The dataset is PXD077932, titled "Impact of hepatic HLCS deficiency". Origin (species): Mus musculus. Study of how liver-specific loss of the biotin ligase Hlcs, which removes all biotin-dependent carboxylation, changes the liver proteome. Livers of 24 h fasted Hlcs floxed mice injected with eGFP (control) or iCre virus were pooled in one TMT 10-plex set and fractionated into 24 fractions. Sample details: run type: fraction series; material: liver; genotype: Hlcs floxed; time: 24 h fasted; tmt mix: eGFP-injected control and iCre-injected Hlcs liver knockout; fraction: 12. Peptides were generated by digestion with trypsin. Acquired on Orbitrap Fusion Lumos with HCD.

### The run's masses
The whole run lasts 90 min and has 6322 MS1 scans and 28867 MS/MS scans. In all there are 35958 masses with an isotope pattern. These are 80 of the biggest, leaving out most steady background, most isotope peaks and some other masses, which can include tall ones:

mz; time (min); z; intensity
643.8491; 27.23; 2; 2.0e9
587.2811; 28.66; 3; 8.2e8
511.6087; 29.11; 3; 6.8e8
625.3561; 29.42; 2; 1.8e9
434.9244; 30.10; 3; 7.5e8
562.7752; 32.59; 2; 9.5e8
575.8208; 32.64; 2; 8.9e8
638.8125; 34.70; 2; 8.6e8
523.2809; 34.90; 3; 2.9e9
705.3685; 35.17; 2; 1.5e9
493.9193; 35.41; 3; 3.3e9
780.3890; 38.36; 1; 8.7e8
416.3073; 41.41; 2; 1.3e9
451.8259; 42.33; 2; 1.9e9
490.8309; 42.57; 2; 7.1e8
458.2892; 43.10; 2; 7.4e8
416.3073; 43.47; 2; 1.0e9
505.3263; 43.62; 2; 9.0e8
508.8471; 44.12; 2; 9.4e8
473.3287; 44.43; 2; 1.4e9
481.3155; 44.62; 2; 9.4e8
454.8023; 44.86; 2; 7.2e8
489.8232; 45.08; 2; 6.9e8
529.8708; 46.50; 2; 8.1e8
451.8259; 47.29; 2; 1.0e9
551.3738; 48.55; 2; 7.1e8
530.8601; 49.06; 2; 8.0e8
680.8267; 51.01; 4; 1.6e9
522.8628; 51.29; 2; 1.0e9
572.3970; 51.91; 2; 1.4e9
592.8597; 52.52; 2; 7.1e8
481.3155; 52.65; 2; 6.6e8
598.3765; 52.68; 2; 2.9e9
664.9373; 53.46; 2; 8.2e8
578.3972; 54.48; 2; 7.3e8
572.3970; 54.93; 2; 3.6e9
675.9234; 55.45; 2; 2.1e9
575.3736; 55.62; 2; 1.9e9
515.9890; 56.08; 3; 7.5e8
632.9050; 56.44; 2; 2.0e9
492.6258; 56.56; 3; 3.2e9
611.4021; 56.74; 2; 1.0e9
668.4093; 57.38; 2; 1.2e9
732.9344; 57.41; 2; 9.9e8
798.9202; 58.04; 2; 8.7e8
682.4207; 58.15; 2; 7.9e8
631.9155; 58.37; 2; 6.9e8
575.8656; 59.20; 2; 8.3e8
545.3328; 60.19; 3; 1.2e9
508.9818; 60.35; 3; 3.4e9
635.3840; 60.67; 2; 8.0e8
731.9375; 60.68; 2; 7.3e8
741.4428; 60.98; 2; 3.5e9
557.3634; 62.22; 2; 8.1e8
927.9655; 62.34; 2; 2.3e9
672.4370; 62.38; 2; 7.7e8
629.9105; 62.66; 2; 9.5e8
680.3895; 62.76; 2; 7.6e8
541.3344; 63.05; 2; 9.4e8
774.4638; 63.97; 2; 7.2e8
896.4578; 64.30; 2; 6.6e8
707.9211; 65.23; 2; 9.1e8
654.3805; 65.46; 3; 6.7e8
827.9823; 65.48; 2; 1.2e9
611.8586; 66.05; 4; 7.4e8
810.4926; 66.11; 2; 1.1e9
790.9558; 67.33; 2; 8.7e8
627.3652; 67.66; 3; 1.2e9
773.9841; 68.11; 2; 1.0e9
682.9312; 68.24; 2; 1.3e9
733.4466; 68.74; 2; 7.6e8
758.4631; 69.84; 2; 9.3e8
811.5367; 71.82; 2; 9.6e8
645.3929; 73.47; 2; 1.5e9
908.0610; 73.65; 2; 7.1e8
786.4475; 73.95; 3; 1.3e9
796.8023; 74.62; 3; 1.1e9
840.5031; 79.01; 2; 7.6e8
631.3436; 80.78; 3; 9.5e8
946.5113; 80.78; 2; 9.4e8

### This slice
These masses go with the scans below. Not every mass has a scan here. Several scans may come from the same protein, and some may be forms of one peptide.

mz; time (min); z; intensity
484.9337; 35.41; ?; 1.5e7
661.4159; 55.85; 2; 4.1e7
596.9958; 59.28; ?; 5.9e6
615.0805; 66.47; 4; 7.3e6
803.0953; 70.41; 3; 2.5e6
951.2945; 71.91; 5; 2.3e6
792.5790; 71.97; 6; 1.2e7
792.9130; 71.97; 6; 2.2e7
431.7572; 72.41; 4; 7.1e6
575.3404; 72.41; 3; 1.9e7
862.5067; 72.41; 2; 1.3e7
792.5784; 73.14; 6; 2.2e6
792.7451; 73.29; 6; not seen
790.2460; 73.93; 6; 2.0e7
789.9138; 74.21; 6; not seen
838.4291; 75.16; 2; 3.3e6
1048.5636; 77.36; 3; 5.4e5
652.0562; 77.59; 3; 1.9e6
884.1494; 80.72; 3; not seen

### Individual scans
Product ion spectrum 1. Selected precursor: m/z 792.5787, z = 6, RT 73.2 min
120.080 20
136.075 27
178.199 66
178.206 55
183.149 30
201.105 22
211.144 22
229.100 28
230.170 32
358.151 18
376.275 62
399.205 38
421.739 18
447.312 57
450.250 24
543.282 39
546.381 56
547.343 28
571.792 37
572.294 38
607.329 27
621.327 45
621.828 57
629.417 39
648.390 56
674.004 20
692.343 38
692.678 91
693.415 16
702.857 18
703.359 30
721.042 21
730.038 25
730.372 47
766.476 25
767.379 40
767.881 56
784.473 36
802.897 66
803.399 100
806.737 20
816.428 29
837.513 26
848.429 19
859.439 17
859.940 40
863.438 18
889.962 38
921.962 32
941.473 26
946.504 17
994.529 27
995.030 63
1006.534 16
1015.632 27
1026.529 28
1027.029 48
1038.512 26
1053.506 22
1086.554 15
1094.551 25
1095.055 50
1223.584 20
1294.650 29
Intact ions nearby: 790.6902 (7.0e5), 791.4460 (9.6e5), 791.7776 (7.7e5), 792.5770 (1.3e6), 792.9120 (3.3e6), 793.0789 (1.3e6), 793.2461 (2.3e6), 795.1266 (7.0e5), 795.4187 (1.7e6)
Putative IDs: {"[+229.1629]-AFVTHGGAN[+0.9840]GVYEAIYHGIPMIGIPLFGEQHDNIAHM[+15.9949]VAK[+229.1629]": 0.85, "something unlisted": 0.15}
Protein: UDP-glucuronosyltransferase 2B17 (Ugt2b17, P17717)
Annotated peaks: immonium F = 120.08, immonium Y = 136.08, whole tag = 230.17, internal YHG = 358.15, y1 = 376.28, internal GIPM = 399.21, b6 2+ = 421.74, y2 = 447.31, b7 2+ = 450.25, b9 2+ = 543.28, y3 = 546.38, b3 = 547.34, b10 2+ = 571.79, b10 2+ M+1 = 572.29, b11 2+ = 621.33, b11 2+ M+1 = 621.83, y4-CH4SO = 629.42, b4 = 648.39, b18 3+ = 692.34, b18 3+ M+1 = 692.68, y4 = 693.42, b12 2+ = 702.86, b12 2+ M+1 = 703.36, b19 3+ = 730.04, b19 3+ M+1 = 730.37, y5-CH4SO = 766.48, b13 2+ = 767.38, b13 2+ M+1 = 767.88, b14 2+ = 802.90, b14 2+ M+1 = 803.40, y6-CH4SO = 837.51, b15 2+ = 859.44, y16-CH4SO 2+ = 994.53, y16-CH4SO 2+ M+1 = 995.03, y16 2+ = 1026.53, y16 2+ M+1 = 1027.03, b19 2+ = 1094.55, b19 2+ M+1 = 1095.06

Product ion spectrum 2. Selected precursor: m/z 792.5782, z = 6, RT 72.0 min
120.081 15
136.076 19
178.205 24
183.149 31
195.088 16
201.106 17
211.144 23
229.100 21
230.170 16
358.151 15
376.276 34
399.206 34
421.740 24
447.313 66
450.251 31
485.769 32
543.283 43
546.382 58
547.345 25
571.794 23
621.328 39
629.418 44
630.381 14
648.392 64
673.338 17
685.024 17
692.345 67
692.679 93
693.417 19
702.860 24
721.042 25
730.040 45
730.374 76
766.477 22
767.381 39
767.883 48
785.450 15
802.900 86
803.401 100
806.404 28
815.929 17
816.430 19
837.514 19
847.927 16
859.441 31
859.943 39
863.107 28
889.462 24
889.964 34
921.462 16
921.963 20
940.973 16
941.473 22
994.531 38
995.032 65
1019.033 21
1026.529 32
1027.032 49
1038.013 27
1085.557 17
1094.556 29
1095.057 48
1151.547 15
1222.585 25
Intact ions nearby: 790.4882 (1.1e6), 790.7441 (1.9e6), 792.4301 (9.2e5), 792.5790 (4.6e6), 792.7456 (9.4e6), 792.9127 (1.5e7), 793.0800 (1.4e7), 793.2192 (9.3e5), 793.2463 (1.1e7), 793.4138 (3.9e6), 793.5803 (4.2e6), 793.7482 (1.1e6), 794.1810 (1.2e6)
The same precursor as scan 1. Recurring here: scan 1's b18 3+, b19 2+, b19 3+, y1, y2, y3, y4 and y16 2+.
Putative IDs: {"[+229.1629]-AFVTHGGAN[+0.9840]GVYEAIYHGIPMIGIPLFGEQHDNIAHM[+15.9949]VAK[+229.1629]": 0.98}
Protein: UDP-glucuronosyltransferase 2B17 (Ugt2b17, P17717)
Annotated peaks: immonium F = 120.08, immonium Y = 136.08, internal IP-CO = 183.15, internal HG = 195.09, internal PM-CO = 201.11, internal IP = 211.14, internal PM = 229.10, whole tag = 230.17, internal YHG = 358.15, y1 = 376.28, internal GIPM = 399.21, b6 2+ = 421.74, y2 = 447.31, b7 2+ = 450.25, b8 2+ = 485.77, b9 2+ = 543.28, y3 = 546.38, b3 = 547.35, b10 2+ = 571.79, b11 2+ = 621.33, y4-CH4SO = 629.42, b4-H2O = 630.38, b4 = 648.39, b17 3+ = 673.34, b18 3+ = 692.35, b18 3+ M+1 = 692.68, y4 = 693.42, b12 2+ = 702.86, b19 3+ = 730.04, b19 3+ M+1 = 730.37, y5-CH4SO = 766.48, b13 2+ = 767.38, b13 2+ M+1 = 767.88, b5 = 785.45, b14 2+ = 802.90, b14 2+ M+1 = 803.40, y13-CH4SO 2+ = 815.93, y13-CH4SO 2+ M+1 = 816.43, y6-CH4SO = 837.51, y13 2+ = 847.93, b15 2+ = 859.44, b15 2+ M+1 = 859.94, y14-CH4SO 2+ = 889.46, y14-CH4SO 2+ M+1 = 889.96, y14 2+ = 921.46, y14 2+ M+1 = 921.96, b16 2+ = 940.97, b16 2+ M+1 = 941.47, y16-CH4SO 2+ = 994.53, y16-CH4SO 2+ M+1 = 995.03, y16 2+ = 1026.53, y16 2+ M+1 = 1027.03, b18 2+ = 1038.01, b9 = 1085.56, b19 2+ = 1094.56, b19 2+ M+1 = 1095.06

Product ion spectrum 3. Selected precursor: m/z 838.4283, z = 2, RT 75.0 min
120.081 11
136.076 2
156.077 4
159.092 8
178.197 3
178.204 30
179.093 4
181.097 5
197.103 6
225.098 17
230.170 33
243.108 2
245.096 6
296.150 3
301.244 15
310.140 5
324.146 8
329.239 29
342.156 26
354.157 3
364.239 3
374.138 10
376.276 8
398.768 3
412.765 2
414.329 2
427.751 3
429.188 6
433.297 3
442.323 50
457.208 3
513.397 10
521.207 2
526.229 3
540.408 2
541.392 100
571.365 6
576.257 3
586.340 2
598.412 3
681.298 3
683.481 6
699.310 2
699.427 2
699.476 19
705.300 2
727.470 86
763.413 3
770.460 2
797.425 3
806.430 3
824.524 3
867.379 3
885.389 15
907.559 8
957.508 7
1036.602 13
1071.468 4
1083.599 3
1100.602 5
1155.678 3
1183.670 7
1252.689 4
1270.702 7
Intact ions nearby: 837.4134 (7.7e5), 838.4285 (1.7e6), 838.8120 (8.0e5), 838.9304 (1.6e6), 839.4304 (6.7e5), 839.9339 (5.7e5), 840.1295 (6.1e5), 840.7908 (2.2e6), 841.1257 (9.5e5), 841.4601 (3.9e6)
Putative IDs: {"[+229.1629]-VLVWPM[+15.9949]EFSHW": 0.99}
Protein: UDP-glucuronosyltransferase 2B17 (Ugt2b17, P17717)
Annotated peaks: immonium F = 120.08, immonium W = 159.09, internal SH-CO = 197.10, internal SH = 225.10, whole tag = 230.17, internal PM[+15.9949] = 245.10, a1 = 301.24, y2-H2O = 324.15, b1 = 329.24, y2 = 342.16, internal PM[+15.9949]E = 374.14, a2 = 414.33, y3 = 429.19, b2 = 442.32, a3 = 513.40, internal PM[+15.9949]EF = 521.21, b3 = 541.39, y4 = 576.26, a4 = 699.48, y5 = 705.30, b4 = 727.47, prec-CH4SO 2+ = 806.43, b5 = 824.52, y7-CH4SO = 885.39, b6-CH4SO = 907.56, b7-CH4SO = 1036.60, y8-CH4SO = 1071.47, b7 = 1100.60, b8-CH4SO = 1183.67, b9-CH4SO = 1270.70

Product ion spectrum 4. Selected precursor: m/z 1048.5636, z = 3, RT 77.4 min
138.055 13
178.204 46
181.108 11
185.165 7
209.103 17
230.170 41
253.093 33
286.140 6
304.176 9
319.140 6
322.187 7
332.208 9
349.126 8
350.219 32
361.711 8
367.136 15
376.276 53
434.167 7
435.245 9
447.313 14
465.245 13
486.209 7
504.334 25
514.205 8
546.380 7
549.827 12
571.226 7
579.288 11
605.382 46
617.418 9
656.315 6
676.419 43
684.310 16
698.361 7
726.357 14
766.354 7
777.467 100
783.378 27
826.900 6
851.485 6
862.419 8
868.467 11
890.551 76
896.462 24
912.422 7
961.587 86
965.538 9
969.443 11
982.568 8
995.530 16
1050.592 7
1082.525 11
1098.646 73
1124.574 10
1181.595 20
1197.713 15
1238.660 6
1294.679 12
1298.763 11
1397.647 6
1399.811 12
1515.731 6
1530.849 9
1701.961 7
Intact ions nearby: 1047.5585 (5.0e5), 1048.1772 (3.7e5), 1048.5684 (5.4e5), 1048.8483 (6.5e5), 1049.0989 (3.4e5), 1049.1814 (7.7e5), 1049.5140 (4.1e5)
Putative IDs: no reliable match

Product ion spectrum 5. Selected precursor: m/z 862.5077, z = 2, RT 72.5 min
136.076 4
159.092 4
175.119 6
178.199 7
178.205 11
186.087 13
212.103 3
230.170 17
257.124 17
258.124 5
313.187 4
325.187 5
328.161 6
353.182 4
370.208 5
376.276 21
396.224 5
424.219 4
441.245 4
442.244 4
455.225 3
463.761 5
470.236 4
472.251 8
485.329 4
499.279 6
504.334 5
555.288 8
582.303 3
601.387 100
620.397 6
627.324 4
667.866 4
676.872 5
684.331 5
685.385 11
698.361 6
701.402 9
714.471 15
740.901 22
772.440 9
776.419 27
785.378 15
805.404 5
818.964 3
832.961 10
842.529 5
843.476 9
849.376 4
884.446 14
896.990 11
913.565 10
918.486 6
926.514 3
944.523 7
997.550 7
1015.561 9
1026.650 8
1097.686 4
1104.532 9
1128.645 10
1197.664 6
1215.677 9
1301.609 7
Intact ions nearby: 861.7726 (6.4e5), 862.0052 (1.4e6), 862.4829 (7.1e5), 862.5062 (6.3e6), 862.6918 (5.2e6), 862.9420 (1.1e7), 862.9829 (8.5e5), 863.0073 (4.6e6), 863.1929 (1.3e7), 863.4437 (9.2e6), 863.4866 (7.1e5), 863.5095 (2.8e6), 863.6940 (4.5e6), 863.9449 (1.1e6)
Putative IDs: {"ANAIAWALAQIPQK[+229.1629]": 0.99}
Protein: UDP-glucuronosyltransferase 2B17 (Ugt2b17, P17717)
Annotated peaks: immonium W = 159.09, b2 = 186.09, whole tag = 230.17, b3 = 257.12, internal LAQ = 313.19, b4-NH3 = 353.18, b4 = 370.21, y1 = 376.28, b5-NH3 = 424.22, b5 = 441.25, internal AIAW = 442.24, y2 = 504.33, y3 = 601.39, b6 = 627.32, b7 = 698.36, y4 = 714.47, y5 = 842.53, y6 = 913.57, y7 = 1026.65, y8 = 1097.69

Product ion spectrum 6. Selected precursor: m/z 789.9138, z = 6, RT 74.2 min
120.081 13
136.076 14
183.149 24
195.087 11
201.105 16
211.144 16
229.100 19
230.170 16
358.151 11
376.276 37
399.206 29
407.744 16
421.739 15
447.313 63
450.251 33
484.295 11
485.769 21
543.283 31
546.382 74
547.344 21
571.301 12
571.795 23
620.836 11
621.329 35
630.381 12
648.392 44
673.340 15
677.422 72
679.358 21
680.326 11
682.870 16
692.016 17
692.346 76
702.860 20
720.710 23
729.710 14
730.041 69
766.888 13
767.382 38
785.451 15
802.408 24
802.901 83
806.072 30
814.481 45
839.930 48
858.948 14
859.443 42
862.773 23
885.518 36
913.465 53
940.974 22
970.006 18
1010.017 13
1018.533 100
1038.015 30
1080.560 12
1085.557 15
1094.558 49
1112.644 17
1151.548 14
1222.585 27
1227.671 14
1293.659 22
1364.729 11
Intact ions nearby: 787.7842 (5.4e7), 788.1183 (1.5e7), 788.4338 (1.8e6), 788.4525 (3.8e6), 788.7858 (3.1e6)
Compared with scan 2, this peptide measures about 15.99 Da lighter. Recurring here: scan 2's b17 3+, b18 2+, b18 3+, b19 2+, b19 3+, y1, y2 and y3. Shifted by that mass, divided by the ion's charge: that scan's y4 to 677.42, y13 2+ to 839.93, y14 2+ to 913.47, y16 2+ to 1018.53.
Putative IDs: {"[+229.1629]-AFVTHGGAN[+0.9840]GVYEAIYHGIPMIGIPLFGEQHDNIAHMVAK[+229.1629]": 0.99}
Protein: UDP-glucuronosyltransferase 2B17 (Ugt2b17, P17717)
Annotated peaks: immonium F = 120.08, immonium Y = 136.08, internal IP-CO = 183.15, internal HG = 195.09, internal PM-CO = 201.11, internal IP = 211.14, internal PM = 229.10, whole tag = 230.17, internal YHG = 358.15, y1 = 376.28, internal GIPM = 399.21, y5 2+ = 407.74, b6 2+ = 421.74, y2 = 447.31, b7 2+ = 450.25, b8 2+ = 485.77, b9 2+ = 543.28, y3 = 546.38, b3 = 547.34, b10 2+ = 571.80, b11 2+ = 621.33, b4-H2O = 630.38, b4 = 648.39, b17 3+ = 673.34, y4 = 677.42, y16 3+ = 679.36, y10 2+ = 682.87, b18 3+ = 692.35, b12 2+ = 702.86, b19 3+ = 730.04, b13 2+ = 767.38, b5 = 785.45, y12-H2O 2+ = 802.41, b14 2+ = 802.90, b21 3+ = 806.07, y5 = 814.48, y13 2+ = 839.93, b15 2+ = 859.44, b23 3+ = 862.77, y6 = 885.52, y14 2+ = 913.47, b16 2+ = 940.97, y15 2+ = 970.01, y16-NH3 2+ = 1010.02, y16 2+ = 1018.53, b18 2+ = 1038.02, b9 = 1085.56, b19 2+ = 1094.56, y8 = 1112.64, y9 = 1227.67, b23 2+ = 1293.66, y10 = 1364.73

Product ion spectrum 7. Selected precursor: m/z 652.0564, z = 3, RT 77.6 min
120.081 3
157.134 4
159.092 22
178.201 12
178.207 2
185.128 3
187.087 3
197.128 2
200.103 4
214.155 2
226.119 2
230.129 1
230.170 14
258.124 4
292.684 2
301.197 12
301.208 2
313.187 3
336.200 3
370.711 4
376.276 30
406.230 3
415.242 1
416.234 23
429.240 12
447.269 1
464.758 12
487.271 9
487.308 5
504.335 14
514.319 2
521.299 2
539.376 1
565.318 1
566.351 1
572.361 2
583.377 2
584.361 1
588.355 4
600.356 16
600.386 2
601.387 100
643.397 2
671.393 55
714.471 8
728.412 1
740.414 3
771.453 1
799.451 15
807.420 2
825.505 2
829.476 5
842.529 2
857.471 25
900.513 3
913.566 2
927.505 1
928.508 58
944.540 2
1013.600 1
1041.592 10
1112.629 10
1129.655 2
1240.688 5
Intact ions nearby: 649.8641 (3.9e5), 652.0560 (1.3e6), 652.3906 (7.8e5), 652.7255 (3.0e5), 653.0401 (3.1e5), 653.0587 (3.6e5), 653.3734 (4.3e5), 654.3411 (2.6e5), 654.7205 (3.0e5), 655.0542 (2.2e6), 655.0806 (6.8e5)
Against scan 5, this peptide measures about 230.15 Da heavier. Shared peaks include that scan's y1, y2, y3, y4, y5 and y6. Moved by the same mass: that scan's b2 to 416.23, b3 to 487.27, b4 to 600.36, b5 to 671.39, b6 to 857.47.
Putative IDs: {"[+229.1629]-AN[+0.9840]AIAWALAQIPQK[+229.1629]": 0.99}
Protein: UDP-glucuronosyltransferase 2B17 (Ugt2b17, P17717)
Annotated peaks: internal AI-CO = 157.13, immonium W = 159.09, internal AI = 185.13, internal AQ = 200.10, internal PQ = 226.12, internal AW-CO = 230.13, whole tag = 230.17, internal AW = 258.12, y3-NH3 2+ = 292.68, y3 2+ = 301.20, b1 = 301.21, internal LAQ = 313.19, y1 = 376.28, b2 = 416.23, b3 = 487.27, y2-NH3 = 487.31, y2 = 504.34, a4 = 572.36, y3-H2O = 583.38, y3-NH3 = 584.36, b4 = 600.36, y3 = 601.39, a5 = 643.40, b5 = 671.39, y4 = 714.47, y5-NH3 = 825.51, a6 = 829.48, y5 = 842.53, b6 = 857.47, a7 = 900.51, y6 = 913.57, b7 = 928.51, a8 = 1013.60, b8 = 1041.59, b9 = 1112.63, b10 = 1240.69

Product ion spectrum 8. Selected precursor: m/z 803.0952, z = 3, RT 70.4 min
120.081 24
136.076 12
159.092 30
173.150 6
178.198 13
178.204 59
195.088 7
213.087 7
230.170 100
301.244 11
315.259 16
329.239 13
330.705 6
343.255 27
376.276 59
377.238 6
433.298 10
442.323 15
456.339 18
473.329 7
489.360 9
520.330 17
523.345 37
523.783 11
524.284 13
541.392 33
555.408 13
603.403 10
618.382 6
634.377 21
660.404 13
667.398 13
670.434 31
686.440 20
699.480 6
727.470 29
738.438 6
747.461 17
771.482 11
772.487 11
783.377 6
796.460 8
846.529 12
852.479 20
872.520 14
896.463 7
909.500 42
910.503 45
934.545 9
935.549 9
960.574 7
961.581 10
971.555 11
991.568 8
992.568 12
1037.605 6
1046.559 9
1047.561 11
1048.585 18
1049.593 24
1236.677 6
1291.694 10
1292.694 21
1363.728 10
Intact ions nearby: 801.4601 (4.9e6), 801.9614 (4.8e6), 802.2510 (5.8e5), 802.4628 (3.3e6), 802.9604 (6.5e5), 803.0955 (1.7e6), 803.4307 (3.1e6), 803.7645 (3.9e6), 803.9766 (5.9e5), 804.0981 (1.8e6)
Compared with scan 3, the neutral mass is about 731.42 Da heavier. Recurring here: that scan's b1, b2, b3 and b4.
Putative IDs: {"[+229.1629]-VLVWPM[+15.9949]EFSHWM[+15.9949]NIK[+229.1629]": 0.99}
Protein: UDP-glucuronosyltransferase 2B17 (Ugt2b17, P17717)
Annotated peaks: immonium F = 120.08, immonium W = 159.09, whole tag = 230.17, a1 = 301.24, b1 = 329.24, y1 = 376.28, b2 = 442.32, y2 = 489.36, b3 = 541.39, y3 = 603.40, y4-CH4SO = 686.44, a4 = 699.48, b4 = 727.47, y10-H2O 2+ = 783.38, y5-CH4SO = 872.52, b6 = 971.56
Likely co-fragmented peptide: [+229.1629]-IIVDTYGGWGAHGGGAFSGK[+229.1629]/3 at m/z 803.43, with y2 = 433.30, b2 = 456.34, y3 = 520.33, b3 = 555.41, y4 = 667.40, b4 = 670.43, y5 = 738.44, b5 = 771.48, y7 = 852.48, y8 = 909.50, b6 = 934.55, b7 = 991.57, y9 = 1046.56, b8 = 1048.59, b10 = 1291.69

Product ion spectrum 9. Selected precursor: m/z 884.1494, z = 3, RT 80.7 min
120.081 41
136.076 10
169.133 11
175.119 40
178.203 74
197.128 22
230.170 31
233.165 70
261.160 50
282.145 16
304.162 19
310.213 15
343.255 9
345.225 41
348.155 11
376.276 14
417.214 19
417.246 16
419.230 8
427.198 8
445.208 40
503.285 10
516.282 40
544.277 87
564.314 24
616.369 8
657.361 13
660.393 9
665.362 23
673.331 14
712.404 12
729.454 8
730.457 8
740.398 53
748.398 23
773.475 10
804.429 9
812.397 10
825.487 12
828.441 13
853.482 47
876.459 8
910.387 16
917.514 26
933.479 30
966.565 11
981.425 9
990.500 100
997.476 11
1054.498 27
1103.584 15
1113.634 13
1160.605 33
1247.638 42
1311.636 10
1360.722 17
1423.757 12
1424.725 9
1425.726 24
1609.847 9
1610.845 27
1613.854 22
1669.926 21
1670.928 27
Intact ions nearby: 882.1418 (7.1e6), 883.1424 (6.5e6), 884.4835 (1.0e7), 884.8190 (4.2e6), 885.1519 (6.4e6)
Putative IDs: {"FLLPPSYVPVILSGLGGQM[+15.9949]TFIER": 0.99}
Protein: UDP-glucuronosyltransferase 2B17 (Ugt2b17, P17717)
Annotated peaks: immonium F = 120.08, immonium Y = 136.08, y1 = 175.12, a2 = 233.17, b2 = 261.16, internal PPS = 282.15, y2 = 304.16, internal PVI = 310.21, internal PSY = 348.16, y3 = 417.25, internal PPSY = 445.21, internal PPSYV = 544.28, y4 = 564.31, y5 = 665.36, y6-CH4SO = 748.40, y6 = 812.40, y7-CH4SO = 876.46, b8 = 917.51, y8-CH4SO = 933.48, y9-CH4SO = 990.50, y8 = 997.48, y9 = 1054.50, y10-CH4SO = 1103.58, b10 = 1113.63, y11-CH4SO = 1160.61, y12-CH4SO = 1247.64, y12 = 1311.64, y13-CH4SO = 1360.72, y13 = 1424.73, y16-CH4SO = 1669.93, y16-CH4SO M+1 = 1670.93

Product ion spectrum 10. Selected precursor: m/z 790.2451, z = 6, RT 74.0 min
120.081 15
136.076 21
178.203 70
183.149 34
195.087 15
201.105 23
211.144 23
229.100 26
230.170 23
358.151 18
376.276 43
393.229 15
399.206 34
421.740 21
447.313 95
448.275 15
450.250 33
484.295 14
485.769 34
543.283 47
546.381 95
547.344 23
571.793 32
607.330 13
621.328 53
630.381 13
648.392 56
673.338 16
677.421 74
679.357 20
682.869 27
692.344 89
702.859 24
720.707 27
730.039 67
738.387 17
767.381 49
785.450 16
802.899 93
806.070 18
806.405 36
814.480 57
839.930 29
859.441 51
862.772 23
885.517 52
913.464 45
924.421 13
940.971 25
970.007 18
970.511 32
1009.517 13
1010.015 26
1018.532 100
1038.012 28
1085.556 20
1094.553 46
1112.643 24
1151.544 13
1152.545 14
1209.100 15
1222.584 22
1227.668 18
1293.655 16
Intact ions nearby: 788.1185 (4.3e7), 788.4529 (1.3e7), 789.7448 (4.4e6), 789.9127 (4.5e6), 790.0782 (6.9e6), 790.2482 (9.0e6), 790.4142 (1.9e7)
Putative IDs: {"[+229.1629]-AFVTHGGAN[+0.9840]GVYEAIYHGIPMIGIPLFGEQHDNIAHMVAK[+229.1629] selected as M+2": 0.90}
Protein: UDP-glucuronosyltransferase 2B17 (Ugt2b17, P17717)
Annotated peaks: immonium F = 120.08, immonium Y = 136.08, internal IP-CO = 183.15, internal HG = 195.09, internal PM-CO = 201.11, internal IP = 211.14, internal PM = 229.10, whole tag = 230.17, internal YHG = 358.15, y1 = 376.28, b5 2+ = 393.23, internal GIPM = 399.21, b6 2+ = 421.74, y2 = 447.31, b2 = 448.28, b7 2+ = 450.25, b8 2+ = 485.77, b9 2+ = 543.28, y3 = 546.38, b3 = 547.34, b10 2+ = 571.79, b11 2+ = 621.33, b4-H2O = 630.38, b4 = 648.39, b17 3+ = 673.34, y4 = 677.42, y16 3+ = 679.36, y10 2+ = 682.87, b18 3+ = 692.34, b12 2+ = 702.86, b19 3+ = 730.04, y11-NH3 2+ = 738.39, b13 2+ = 767.38, b5 = 785.45, b14 2+ = 802.90, b21 3+ = 806.07, b21 3+ M+1 = 806.41, y5 = 814.48, y13 2+ = 839.93, b15 2+ = 859.44, b23 3+ = 862.77, y6 = 885.52, y14 2+ = 913.46, b16 2+ = 940.97, y15 2+ = 970.01, b26 3+ = 970.51, y16-NH3 2+ = 1010.02, y16 2+ = 1018.53, b18 2+ = 1038.01, b9 = 1085.56, b19 2+ = 1094.55, y8 = 1112.64, y9 = 1227.67, b23 2+ = 1293.66

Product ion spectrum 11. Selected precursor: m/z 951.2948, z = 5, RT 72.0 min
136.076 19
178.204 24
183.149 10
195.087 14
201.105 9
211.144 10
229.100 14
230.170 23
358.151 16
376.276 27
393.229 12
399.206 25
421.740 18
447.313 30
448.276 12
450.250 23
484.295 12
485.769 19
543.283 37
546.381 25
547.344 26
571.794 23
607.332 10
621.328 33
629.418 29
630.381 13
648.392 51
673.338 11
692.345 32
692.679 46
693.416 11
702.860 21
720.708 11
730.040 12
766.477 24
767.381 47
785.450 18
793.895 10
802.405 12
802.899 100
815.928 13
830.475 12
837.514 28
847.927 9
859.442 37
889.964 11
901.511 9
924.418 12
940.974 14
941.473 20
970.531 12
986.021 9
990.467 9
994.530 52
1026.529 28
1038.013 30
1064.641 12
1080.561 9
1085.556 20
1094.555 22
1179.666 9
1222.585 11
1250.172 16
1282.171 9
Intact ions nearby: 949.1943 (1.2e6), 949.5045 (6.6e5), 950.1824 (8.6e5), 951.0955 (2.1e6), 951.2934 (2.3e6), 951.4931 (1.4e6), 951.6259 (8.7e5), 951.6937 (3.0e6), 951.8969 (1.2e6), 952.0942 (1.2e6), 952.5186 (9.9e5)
Putative IDs: {"[+229.1629]-AFVTHGGAN[+0.9840]GVYEAIYHGIPMIGIPLFGEQHDNIAHM[+15.9949]VAK[+229.1629] selected as M+2": 0.90}
Protein: UDP-glucuronosyltransferase 2B17 (Ugt2b17, P17717)
Annotated peaks: immonium Y = 136.08, internal IP-CO = 183.15, internal HG = 195.09, internal PM-CO = 201.11, internal IP = 211.14, internal PM = 229.10, whole tag = 230.17, internal YHG = 358.15, y1 = 376.28, b5 2+ = 393.23, internal GIPM = 399.21, b6 2+ = 421.74, y2 = 447.31, b2 = 448.28, b7 2+ = 450.25, b8 2+ = 485.77, b9 2+ = 543.28, y3 = 546.38, b3 = 547.34, b10 2+ = 571.79, b11 2+ = 621.33, y4-CH4SO = 629.42, b4-H2O = 630.38, b4 = 648.39, b17 3+ = 673.34, b18 3+ = 692.35, b18 3+ M+1 = 692.68, y4 = 693.42, b12 2+ = 702.86, b19 3+ = 730.04, y5-CH4SO = 766.48, b13 2+ = 767.38, b5 = 785.45, b14-H2O 2+ = 793.90, b14 2+ = 802.90, y13-CH4SO 2+ = 815.93, y5 = 830.48, y6-CH4SO = 837.51, y13 2+ = 847.93, b15 2+ = 859.44, y6 = 901.51, b16 2+ = 940.97, b16 2+ M+1 = 941.47, b8 = 970.53, y16-CH4SO 2+ = 994.53, y16 2+ = 1026.53, b18 2+ = 1038.01, y8-CH4SO = 1064.64, b9 = 1085.56, b19 2+ = 1094.56, y9-CH4SO = 1179.67, y21-CH4SO 2+ = 1250.17, y21 2+ = 1282.17

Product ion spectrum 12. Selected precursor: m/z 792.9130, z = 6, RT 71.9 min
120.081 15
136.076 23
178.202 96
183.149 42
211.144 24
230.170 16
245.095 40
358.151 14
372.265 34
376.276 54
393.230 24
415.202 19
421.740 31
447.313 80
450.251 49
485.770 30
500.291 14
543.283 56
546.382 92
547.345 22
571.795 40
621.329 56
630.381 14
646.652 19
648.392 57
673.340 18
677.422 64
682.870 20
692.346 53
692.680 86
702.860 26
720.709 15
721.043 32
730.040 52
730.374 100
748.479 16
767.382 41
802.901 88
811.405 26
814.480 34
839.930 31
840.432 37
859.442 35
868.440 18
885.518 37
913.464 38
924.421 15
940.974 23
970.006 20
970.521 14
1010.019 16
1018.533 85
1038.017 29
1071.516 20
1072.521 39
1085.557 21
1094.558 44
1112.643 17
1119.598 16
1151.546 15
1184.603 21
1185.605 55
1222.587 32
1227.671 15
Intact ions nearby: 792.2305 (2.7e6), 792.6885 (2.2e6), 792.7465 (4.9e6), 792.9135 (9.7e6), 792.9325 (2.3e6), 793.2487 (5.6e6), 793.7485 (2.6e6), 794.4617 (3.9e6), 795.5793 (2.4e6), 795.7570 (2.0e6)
Putative IDs: {"[+229.1629]-AFVTHGGAN[+0.9840]GVYEAIYHGIPM[+15.9949]IGIPLFGEQHDNIAHMVAK[+229.1629] selected as M+2": 0.90}
Protein: UDP-glucuronosyltransferase 2B17 (Ugt2b17, P17717)
Annotated peaks: immonium F = 120.08, immonium Y = 136.08, internal IP-CO = 183.15, internal IP = 211.14, whole tag = 230.17, internal PM[+15.9949] = 245.10, internal YHG = 358.15, y1 = 376.28, b5 2+ = 393.23, internal GIPM[+15.9949] = 415.20, b6 2+ = 421.74, y2 = 447.31, b7 2+ = 450.25, b8 2+ = 485.77, b9 2+ = 543.28, y3 = 546.38, b3 = 547.35, b10 2+ = 571.80, b11 2+ = 621.33, b4-H2O = 630.38, b4 = 648.39, b17 3+ = 673.34, y4 = 677.42, y10 2+ = 682.87, b18 3+ = 692.35, b18 3+ M+1 = 692.68, b12 2+ = 702.86, b19 3+ = 730.04, b19 3+ M+1 = 730.37, b13 2+ = 767.38, b14 2+ = 802.90, y5 = 814.48, y13 2+ = 839.93, y13 2+ M+1 = 840.43, b15 2+ = 859.44, y6 = 885.52, y14 2+ = 913.46, b16 2+ = 940.97, y15 2+ = 970.01, y16-NH3 2+ = 1010.02, y16 2+ = 1018.53, b18 2+ = 1038.02, b9 = 1085.56, b19 2+ = 1094.56, y8 = 1112.64, y9 = 1227.67

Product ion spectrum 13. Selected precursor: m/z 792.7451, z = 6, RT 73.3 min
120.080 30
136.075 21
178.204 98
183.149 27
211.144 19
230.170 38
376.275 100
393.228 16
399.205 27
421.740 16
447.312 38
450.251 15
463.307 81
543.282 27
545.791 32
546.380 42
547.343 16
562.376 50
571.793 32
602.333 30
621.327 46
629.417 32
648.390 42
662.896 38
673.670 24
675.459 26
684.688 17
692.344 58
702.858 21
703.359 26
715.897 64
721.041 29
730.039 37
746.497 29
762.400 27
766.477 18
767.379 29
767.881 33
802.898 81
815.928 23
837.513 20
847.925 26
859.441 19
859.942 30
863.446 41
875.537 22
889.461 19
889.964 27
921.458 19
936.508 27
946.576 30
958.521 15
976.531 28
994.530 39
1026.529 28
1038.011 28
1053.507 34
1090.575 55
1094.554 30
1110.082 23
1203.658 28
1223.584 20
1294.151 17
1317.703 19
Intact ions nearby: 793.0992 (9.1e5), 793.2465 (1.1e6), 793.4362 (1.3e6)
Putative IDs: {"[+229.1629]-AFVTHGGAN[+0.9840]GVYEAIYHGIPMIGIPLFGEQHDNIAHM[+15.9949]VAK[+229.1629] selected as M+1": 0.90}
Protein: UDP-glucuronosyltransferase 2B17 (Ugt2b17, P17717)
Annotated peaks: immonium F = 120.08, immonium Y = 136.08, internal IP-CO = 183.15, internal IP = 211.14, whole tag = 230.17, y1 = 376.28, b5 2+ = 393.23, internal GIPM = 399.21, b6 2+ = 421.74, y2 = 447.31, b7 2+ = 450.25, b9 2+ = 543.28, y3 = 546.38, b3 = 547.34, b10 2+ = 571.79, b11 2+ = 621.33, y4-CH4SO = 629.42, b4 = 648.39, y16 3+ = 684.69, b18 3+ = 692.34, b12 2+ = 702.86, b12 2+ M+1 = 703.36, b19 3+ = 730.04, y5-CH4SO = 766.48, b13 2+ = 767.38, b13 2+ M+1 = 767.88, b14 2+ = 802.90, y13-CH4SO 2+ = 815.93, y6-CH4SO = 837.51, y13 2+ = 847.93, b15 2+ = 859.44, b15 2+ M+1 = 859.94, y14-CH4SO 2+ = 889.46, y14-CH4SO 2+ M+1 = 889.96, y14 2+ = 921.46, y16-CH4SO 2+ = 994.53, y16 2+ = 1026.53, b18 2+ = 1038.01, b19 2+ = 1094.55

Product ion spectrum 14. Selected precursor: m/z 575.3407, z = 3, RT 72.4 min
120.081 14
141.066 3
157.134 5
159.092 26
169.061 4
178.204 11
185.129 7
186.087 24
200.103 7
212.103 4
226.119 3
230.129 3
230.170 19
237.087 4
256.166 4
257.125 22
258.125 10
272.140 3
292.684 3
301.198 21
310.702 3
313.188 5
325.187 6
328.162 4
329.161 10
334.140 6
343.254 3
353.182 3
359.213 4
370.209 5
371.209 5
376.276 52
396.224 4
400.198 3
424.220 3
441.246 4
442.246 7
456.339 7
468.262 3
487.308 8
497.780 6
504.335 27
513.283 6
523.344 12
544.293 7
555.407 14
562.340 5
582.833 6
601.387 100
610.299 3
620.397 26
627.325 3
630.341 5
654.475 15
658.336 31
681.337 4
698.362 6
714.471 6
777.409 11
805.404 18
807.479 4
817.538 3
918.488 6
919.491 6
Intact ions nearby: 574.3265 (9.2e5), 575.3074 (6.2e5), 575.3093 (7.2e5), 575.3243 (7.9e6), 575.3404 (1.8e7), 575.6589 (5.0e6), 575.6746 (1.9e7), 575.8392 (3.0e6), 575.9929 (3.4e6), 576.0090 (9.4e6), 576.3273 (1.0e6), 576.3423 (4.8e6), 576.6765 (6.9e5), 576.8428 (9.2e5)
Same neutral mass as scan 5, at another charge and at about the same time. The peaks in common include that scan's b4, b5, b6, b7, y1, y2, y3 and y4.
Putative IDs: {"ANAIAWALAQIPQK[+229.1629]": 0.99}
Protein: UDP-glucuronosyltransferase 2B17 (Ugt2b17, P17717)
Annotated peaks: internal AI-CO = 157.13, immonium W = 159.09, b2-NH3 = 169.06, internal AI = 185.13, b2 = 186.09, internal AQ = 200.10, internal PQ = 226.12, internal AW-CO = 230.13, whole tag = 230.17, internal AIA = 256.17, b3 = 257.13, internal AW = 258.13, y3-NH3 2+ = 292.68, y3 2+ = 301.20, internal LAQ = 313.19, internal AWA = 329.16, b4-NH3 = 353.18, b4 = 370.21, internal IAW = 371.21, y1 = 376.28, b5-NH3 = 424.22, b5 = 441.25, internal AIAW = 442.25, y2-NH3 = 487.31, y2 = 504.34, y3 = 601.39, b6-NH3 = 610.30, b6 = 627.33, b7-NH3 = 681.34, b7 = 698.36, y4 = 714.47

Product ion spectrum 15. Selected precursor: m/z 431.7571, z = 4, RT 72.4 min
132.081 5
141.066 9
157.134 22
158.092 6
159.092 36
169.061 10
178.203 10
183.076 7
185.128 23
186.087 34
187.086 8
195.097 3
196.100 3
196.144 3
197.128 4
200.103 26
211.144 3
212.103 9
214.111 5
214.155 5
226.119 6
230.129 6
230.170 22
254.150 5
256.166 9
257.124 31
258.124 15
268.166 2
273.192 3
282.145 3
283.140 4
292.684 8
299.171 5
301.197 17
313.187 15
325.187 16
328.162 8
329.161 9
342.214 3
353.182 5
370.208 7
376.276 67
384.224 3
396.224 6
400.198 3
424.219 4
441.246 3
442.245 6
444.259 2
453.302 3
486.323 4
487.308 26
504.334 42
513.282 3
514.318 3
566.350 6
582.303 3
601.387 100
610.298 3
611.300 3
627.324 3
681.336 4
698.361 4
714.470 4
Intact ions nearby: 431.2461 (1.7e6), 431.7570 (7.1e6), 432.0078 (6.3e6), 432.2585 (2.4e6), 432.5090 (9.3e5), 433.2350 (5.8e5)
Same neutral mass as scan 14, at another charge and at about the same time. Shared peaks include that scan's b5, b6, b7, y1, y2, y3, y3 2+ and y4.
Putative IDs: {"ANAIAWALAQIPQK[+229.1629]": 0.99}
Protein: UDP-glucuronosyltransferase 2B17 (Ugt2b17, P17717)
Annotated peaks: internal AI-CO = 157.13, a2 = 158.09, immonium W = 159.09, b2-NH3 = 169.06, internal AI = 185.13, b2 = 186.09, internal AQ = 200.10, internal IP = 211.14, internal PQ = 226.12, internal AW-CO = 230.13, whole tag = 230.17, internal AIA = 256.17, b3 = 257.12, internal AW = 258.12, y3-NH3 2+ = 292.68, internal NAI = 299.17, y3 2+ = 301.20, internal LAQ = 313.19, internal AWA = 329.16, a4 = 342.21, b4-NH3 = 353.18, b4 = 370.21, y1 = 376.28, internal ALAQ = 384.22, b5-NH3 = 424.22, b5 = 441.25, internal AIAW = 442.25, y2-H2O = 486.32, y2-NH3 = 487.31, y2 = 504.33, y3 = 601.39, b6-NH3 = 610.30, b6 = 627.32, b7-NH3 = 681.34, b7 = 698.36, y4 = 714.47

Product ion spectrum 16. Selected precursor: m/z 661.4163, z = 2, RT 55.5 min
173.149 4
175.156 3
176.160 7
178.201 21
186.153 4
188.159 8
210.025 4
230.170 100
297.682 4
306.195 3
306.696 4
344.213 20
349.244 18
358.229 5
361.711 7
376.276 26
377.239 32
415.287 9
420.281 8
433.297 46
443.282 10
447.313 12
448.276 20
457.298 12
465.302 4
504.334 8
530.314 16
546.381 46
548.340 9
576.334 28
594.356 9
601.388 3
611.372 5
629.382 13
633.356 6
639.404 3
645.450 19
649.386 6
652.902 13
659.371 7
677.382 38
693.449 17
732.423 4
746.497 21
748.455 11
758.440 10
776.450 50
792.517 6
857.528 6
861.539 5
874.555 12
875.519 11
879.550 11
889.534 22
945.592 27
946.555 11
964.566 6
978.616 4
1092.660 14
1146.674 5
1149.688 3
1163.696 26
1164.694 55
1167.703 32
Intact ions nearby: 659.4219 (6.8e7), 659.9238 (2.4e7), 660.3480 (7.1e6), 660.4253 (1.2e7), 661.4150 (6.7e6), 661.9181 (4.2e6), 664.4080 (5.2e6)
Putative IDs: {"[+229.1629]-NVSVFVAK[+229.1629]": 0.98}
Protein: Peroxisomal membrane protein 2 (Pxmp2, P42925)
Annotated peaks: whole tag = 230.17, b1 = 344.21, y1 = 376.28, a2 = 415.29, b2 = 443.28, y2 = 447.31, b3 = 530.31, y3 = 546.38, a4 = 601.39, b4-H2O = 611.37, b4 = 629.38, prec-NH3 2+ = 652.90, y4 = 693.45, a5 = 748.46, b5-H2O = 758.44, b5 = 776.45, y5 = 792.52, y6-H2O = 861.54, b6 = 875.52, y6 = 879.55, b7 = 946.56, y7 = 978.62
Likely co-fragmented peptide: [+229.1629]-FAQTVIGK[+229.1629]/2 at m/z 661.42, with y2 = 433.30, b2 = 448.28, b3 = 576.33, y4 = 645.45, b4 = 677.38, y5 = 746.50, y6 = 874.56, b6 = 889.53, y7 = 945.59

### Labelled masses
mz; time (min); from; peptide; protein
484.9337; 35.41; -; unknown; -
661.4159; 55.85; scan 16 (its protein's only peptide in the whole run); [+229.1629]-NVSVFVAK[+229.1629]; Pxmp2 (rests on one peptide)
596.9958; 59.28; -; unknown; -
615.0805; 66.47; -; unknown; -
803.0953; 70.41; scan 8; [+229.1629]-VLVWPM[+15.9949]EFSHWM[+15.9949]NIK[+229.1629]; Ugt2b17
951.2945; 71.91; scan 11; [+229.1629]-AFVTHGGAN[+0.9840]GVYEAIYHGIPMIGIPLFGEQHDNIAHM[+15.9949]VAK[+229.1629] selected as M+2; Ugt2b17
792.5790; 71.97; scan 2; [+229.1629]-AFVTHGGAN[+0.9840]GVYEAIYHGIPMIGIPLFGEQHDNIAHM[+15.9949]VAK[+229.1629]; Ugt2b17
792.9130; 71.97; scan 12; [+229.1629]-AFVTHGGAN[+0.9840]GVYEAIYHGIPM[+15.9949]IGIPLFGEQHDNIAHMVAK[+229.1629] selected as M+2; Ugt2b17
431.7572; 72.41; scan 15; ANAIAWALAQIPQK[+229.1629]; Ugt2b17
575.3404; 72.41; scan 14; ANAIAWALAQIPQK[+229.1629]; Ugt2b17
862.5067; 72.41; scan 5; ANAIAWALAQIPQK[+229.1629]; Ugt2b17
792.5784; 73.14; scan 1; [+229.1629]-AFVTHGGAN[+0.9840]GVYEAIYHGIPMIGIPLFGEQHDNIAHM[+15.9949]VAK[+229.1629]; Ugt2b17
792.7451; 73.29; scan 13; [+229.1629]-AFVTHGGAN[+0.9840]GVYEAIYHGIPMIGIPLFGEQHDNIAHM[+15.9949]VAK[+229.1629] selected as M+1; Ugt2b17
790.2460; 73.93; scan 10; [+229.1629]-AFVTHGGAN[+0.9840]GVYEAIYHGIPMIGIPLFGEQHDNIAHMVAK[+229.1629] selected as M+2; Ugt2b17
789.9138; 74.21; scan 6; [+229.1629]-AFVTHGGAN[+0.9840]GVYEAIYHGIPMIGIPLFGEQHDNIAHMVAK[+229.1629]; Ugt2b17
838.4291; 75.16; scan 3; [+229.1629]-VLVWPM[+15.9949]EFSHW; Ugt2b17
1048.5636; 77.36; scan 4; unknown; -
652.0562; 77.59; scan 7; [+229.1629]-AN[+0.9840]AIAWALAQIPQK[+229.1629]; Ugt2b17
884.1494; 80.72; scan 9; FLLPPSYVPVILSGLGGQM[+15.9949]TFIER; Ugt2b17

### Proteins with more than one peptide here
- Scans 1, 2, 3, 5, 6, 7, 8, 9, 10, 11, 12, 13, 14 and 15: 5 peptides of UDP-glucuronosyltransferase 2B17 (Ugt2b17, P17717). These scans cover residues 26-40, 188-211, 322-335 and 371-410 of its 530 residues.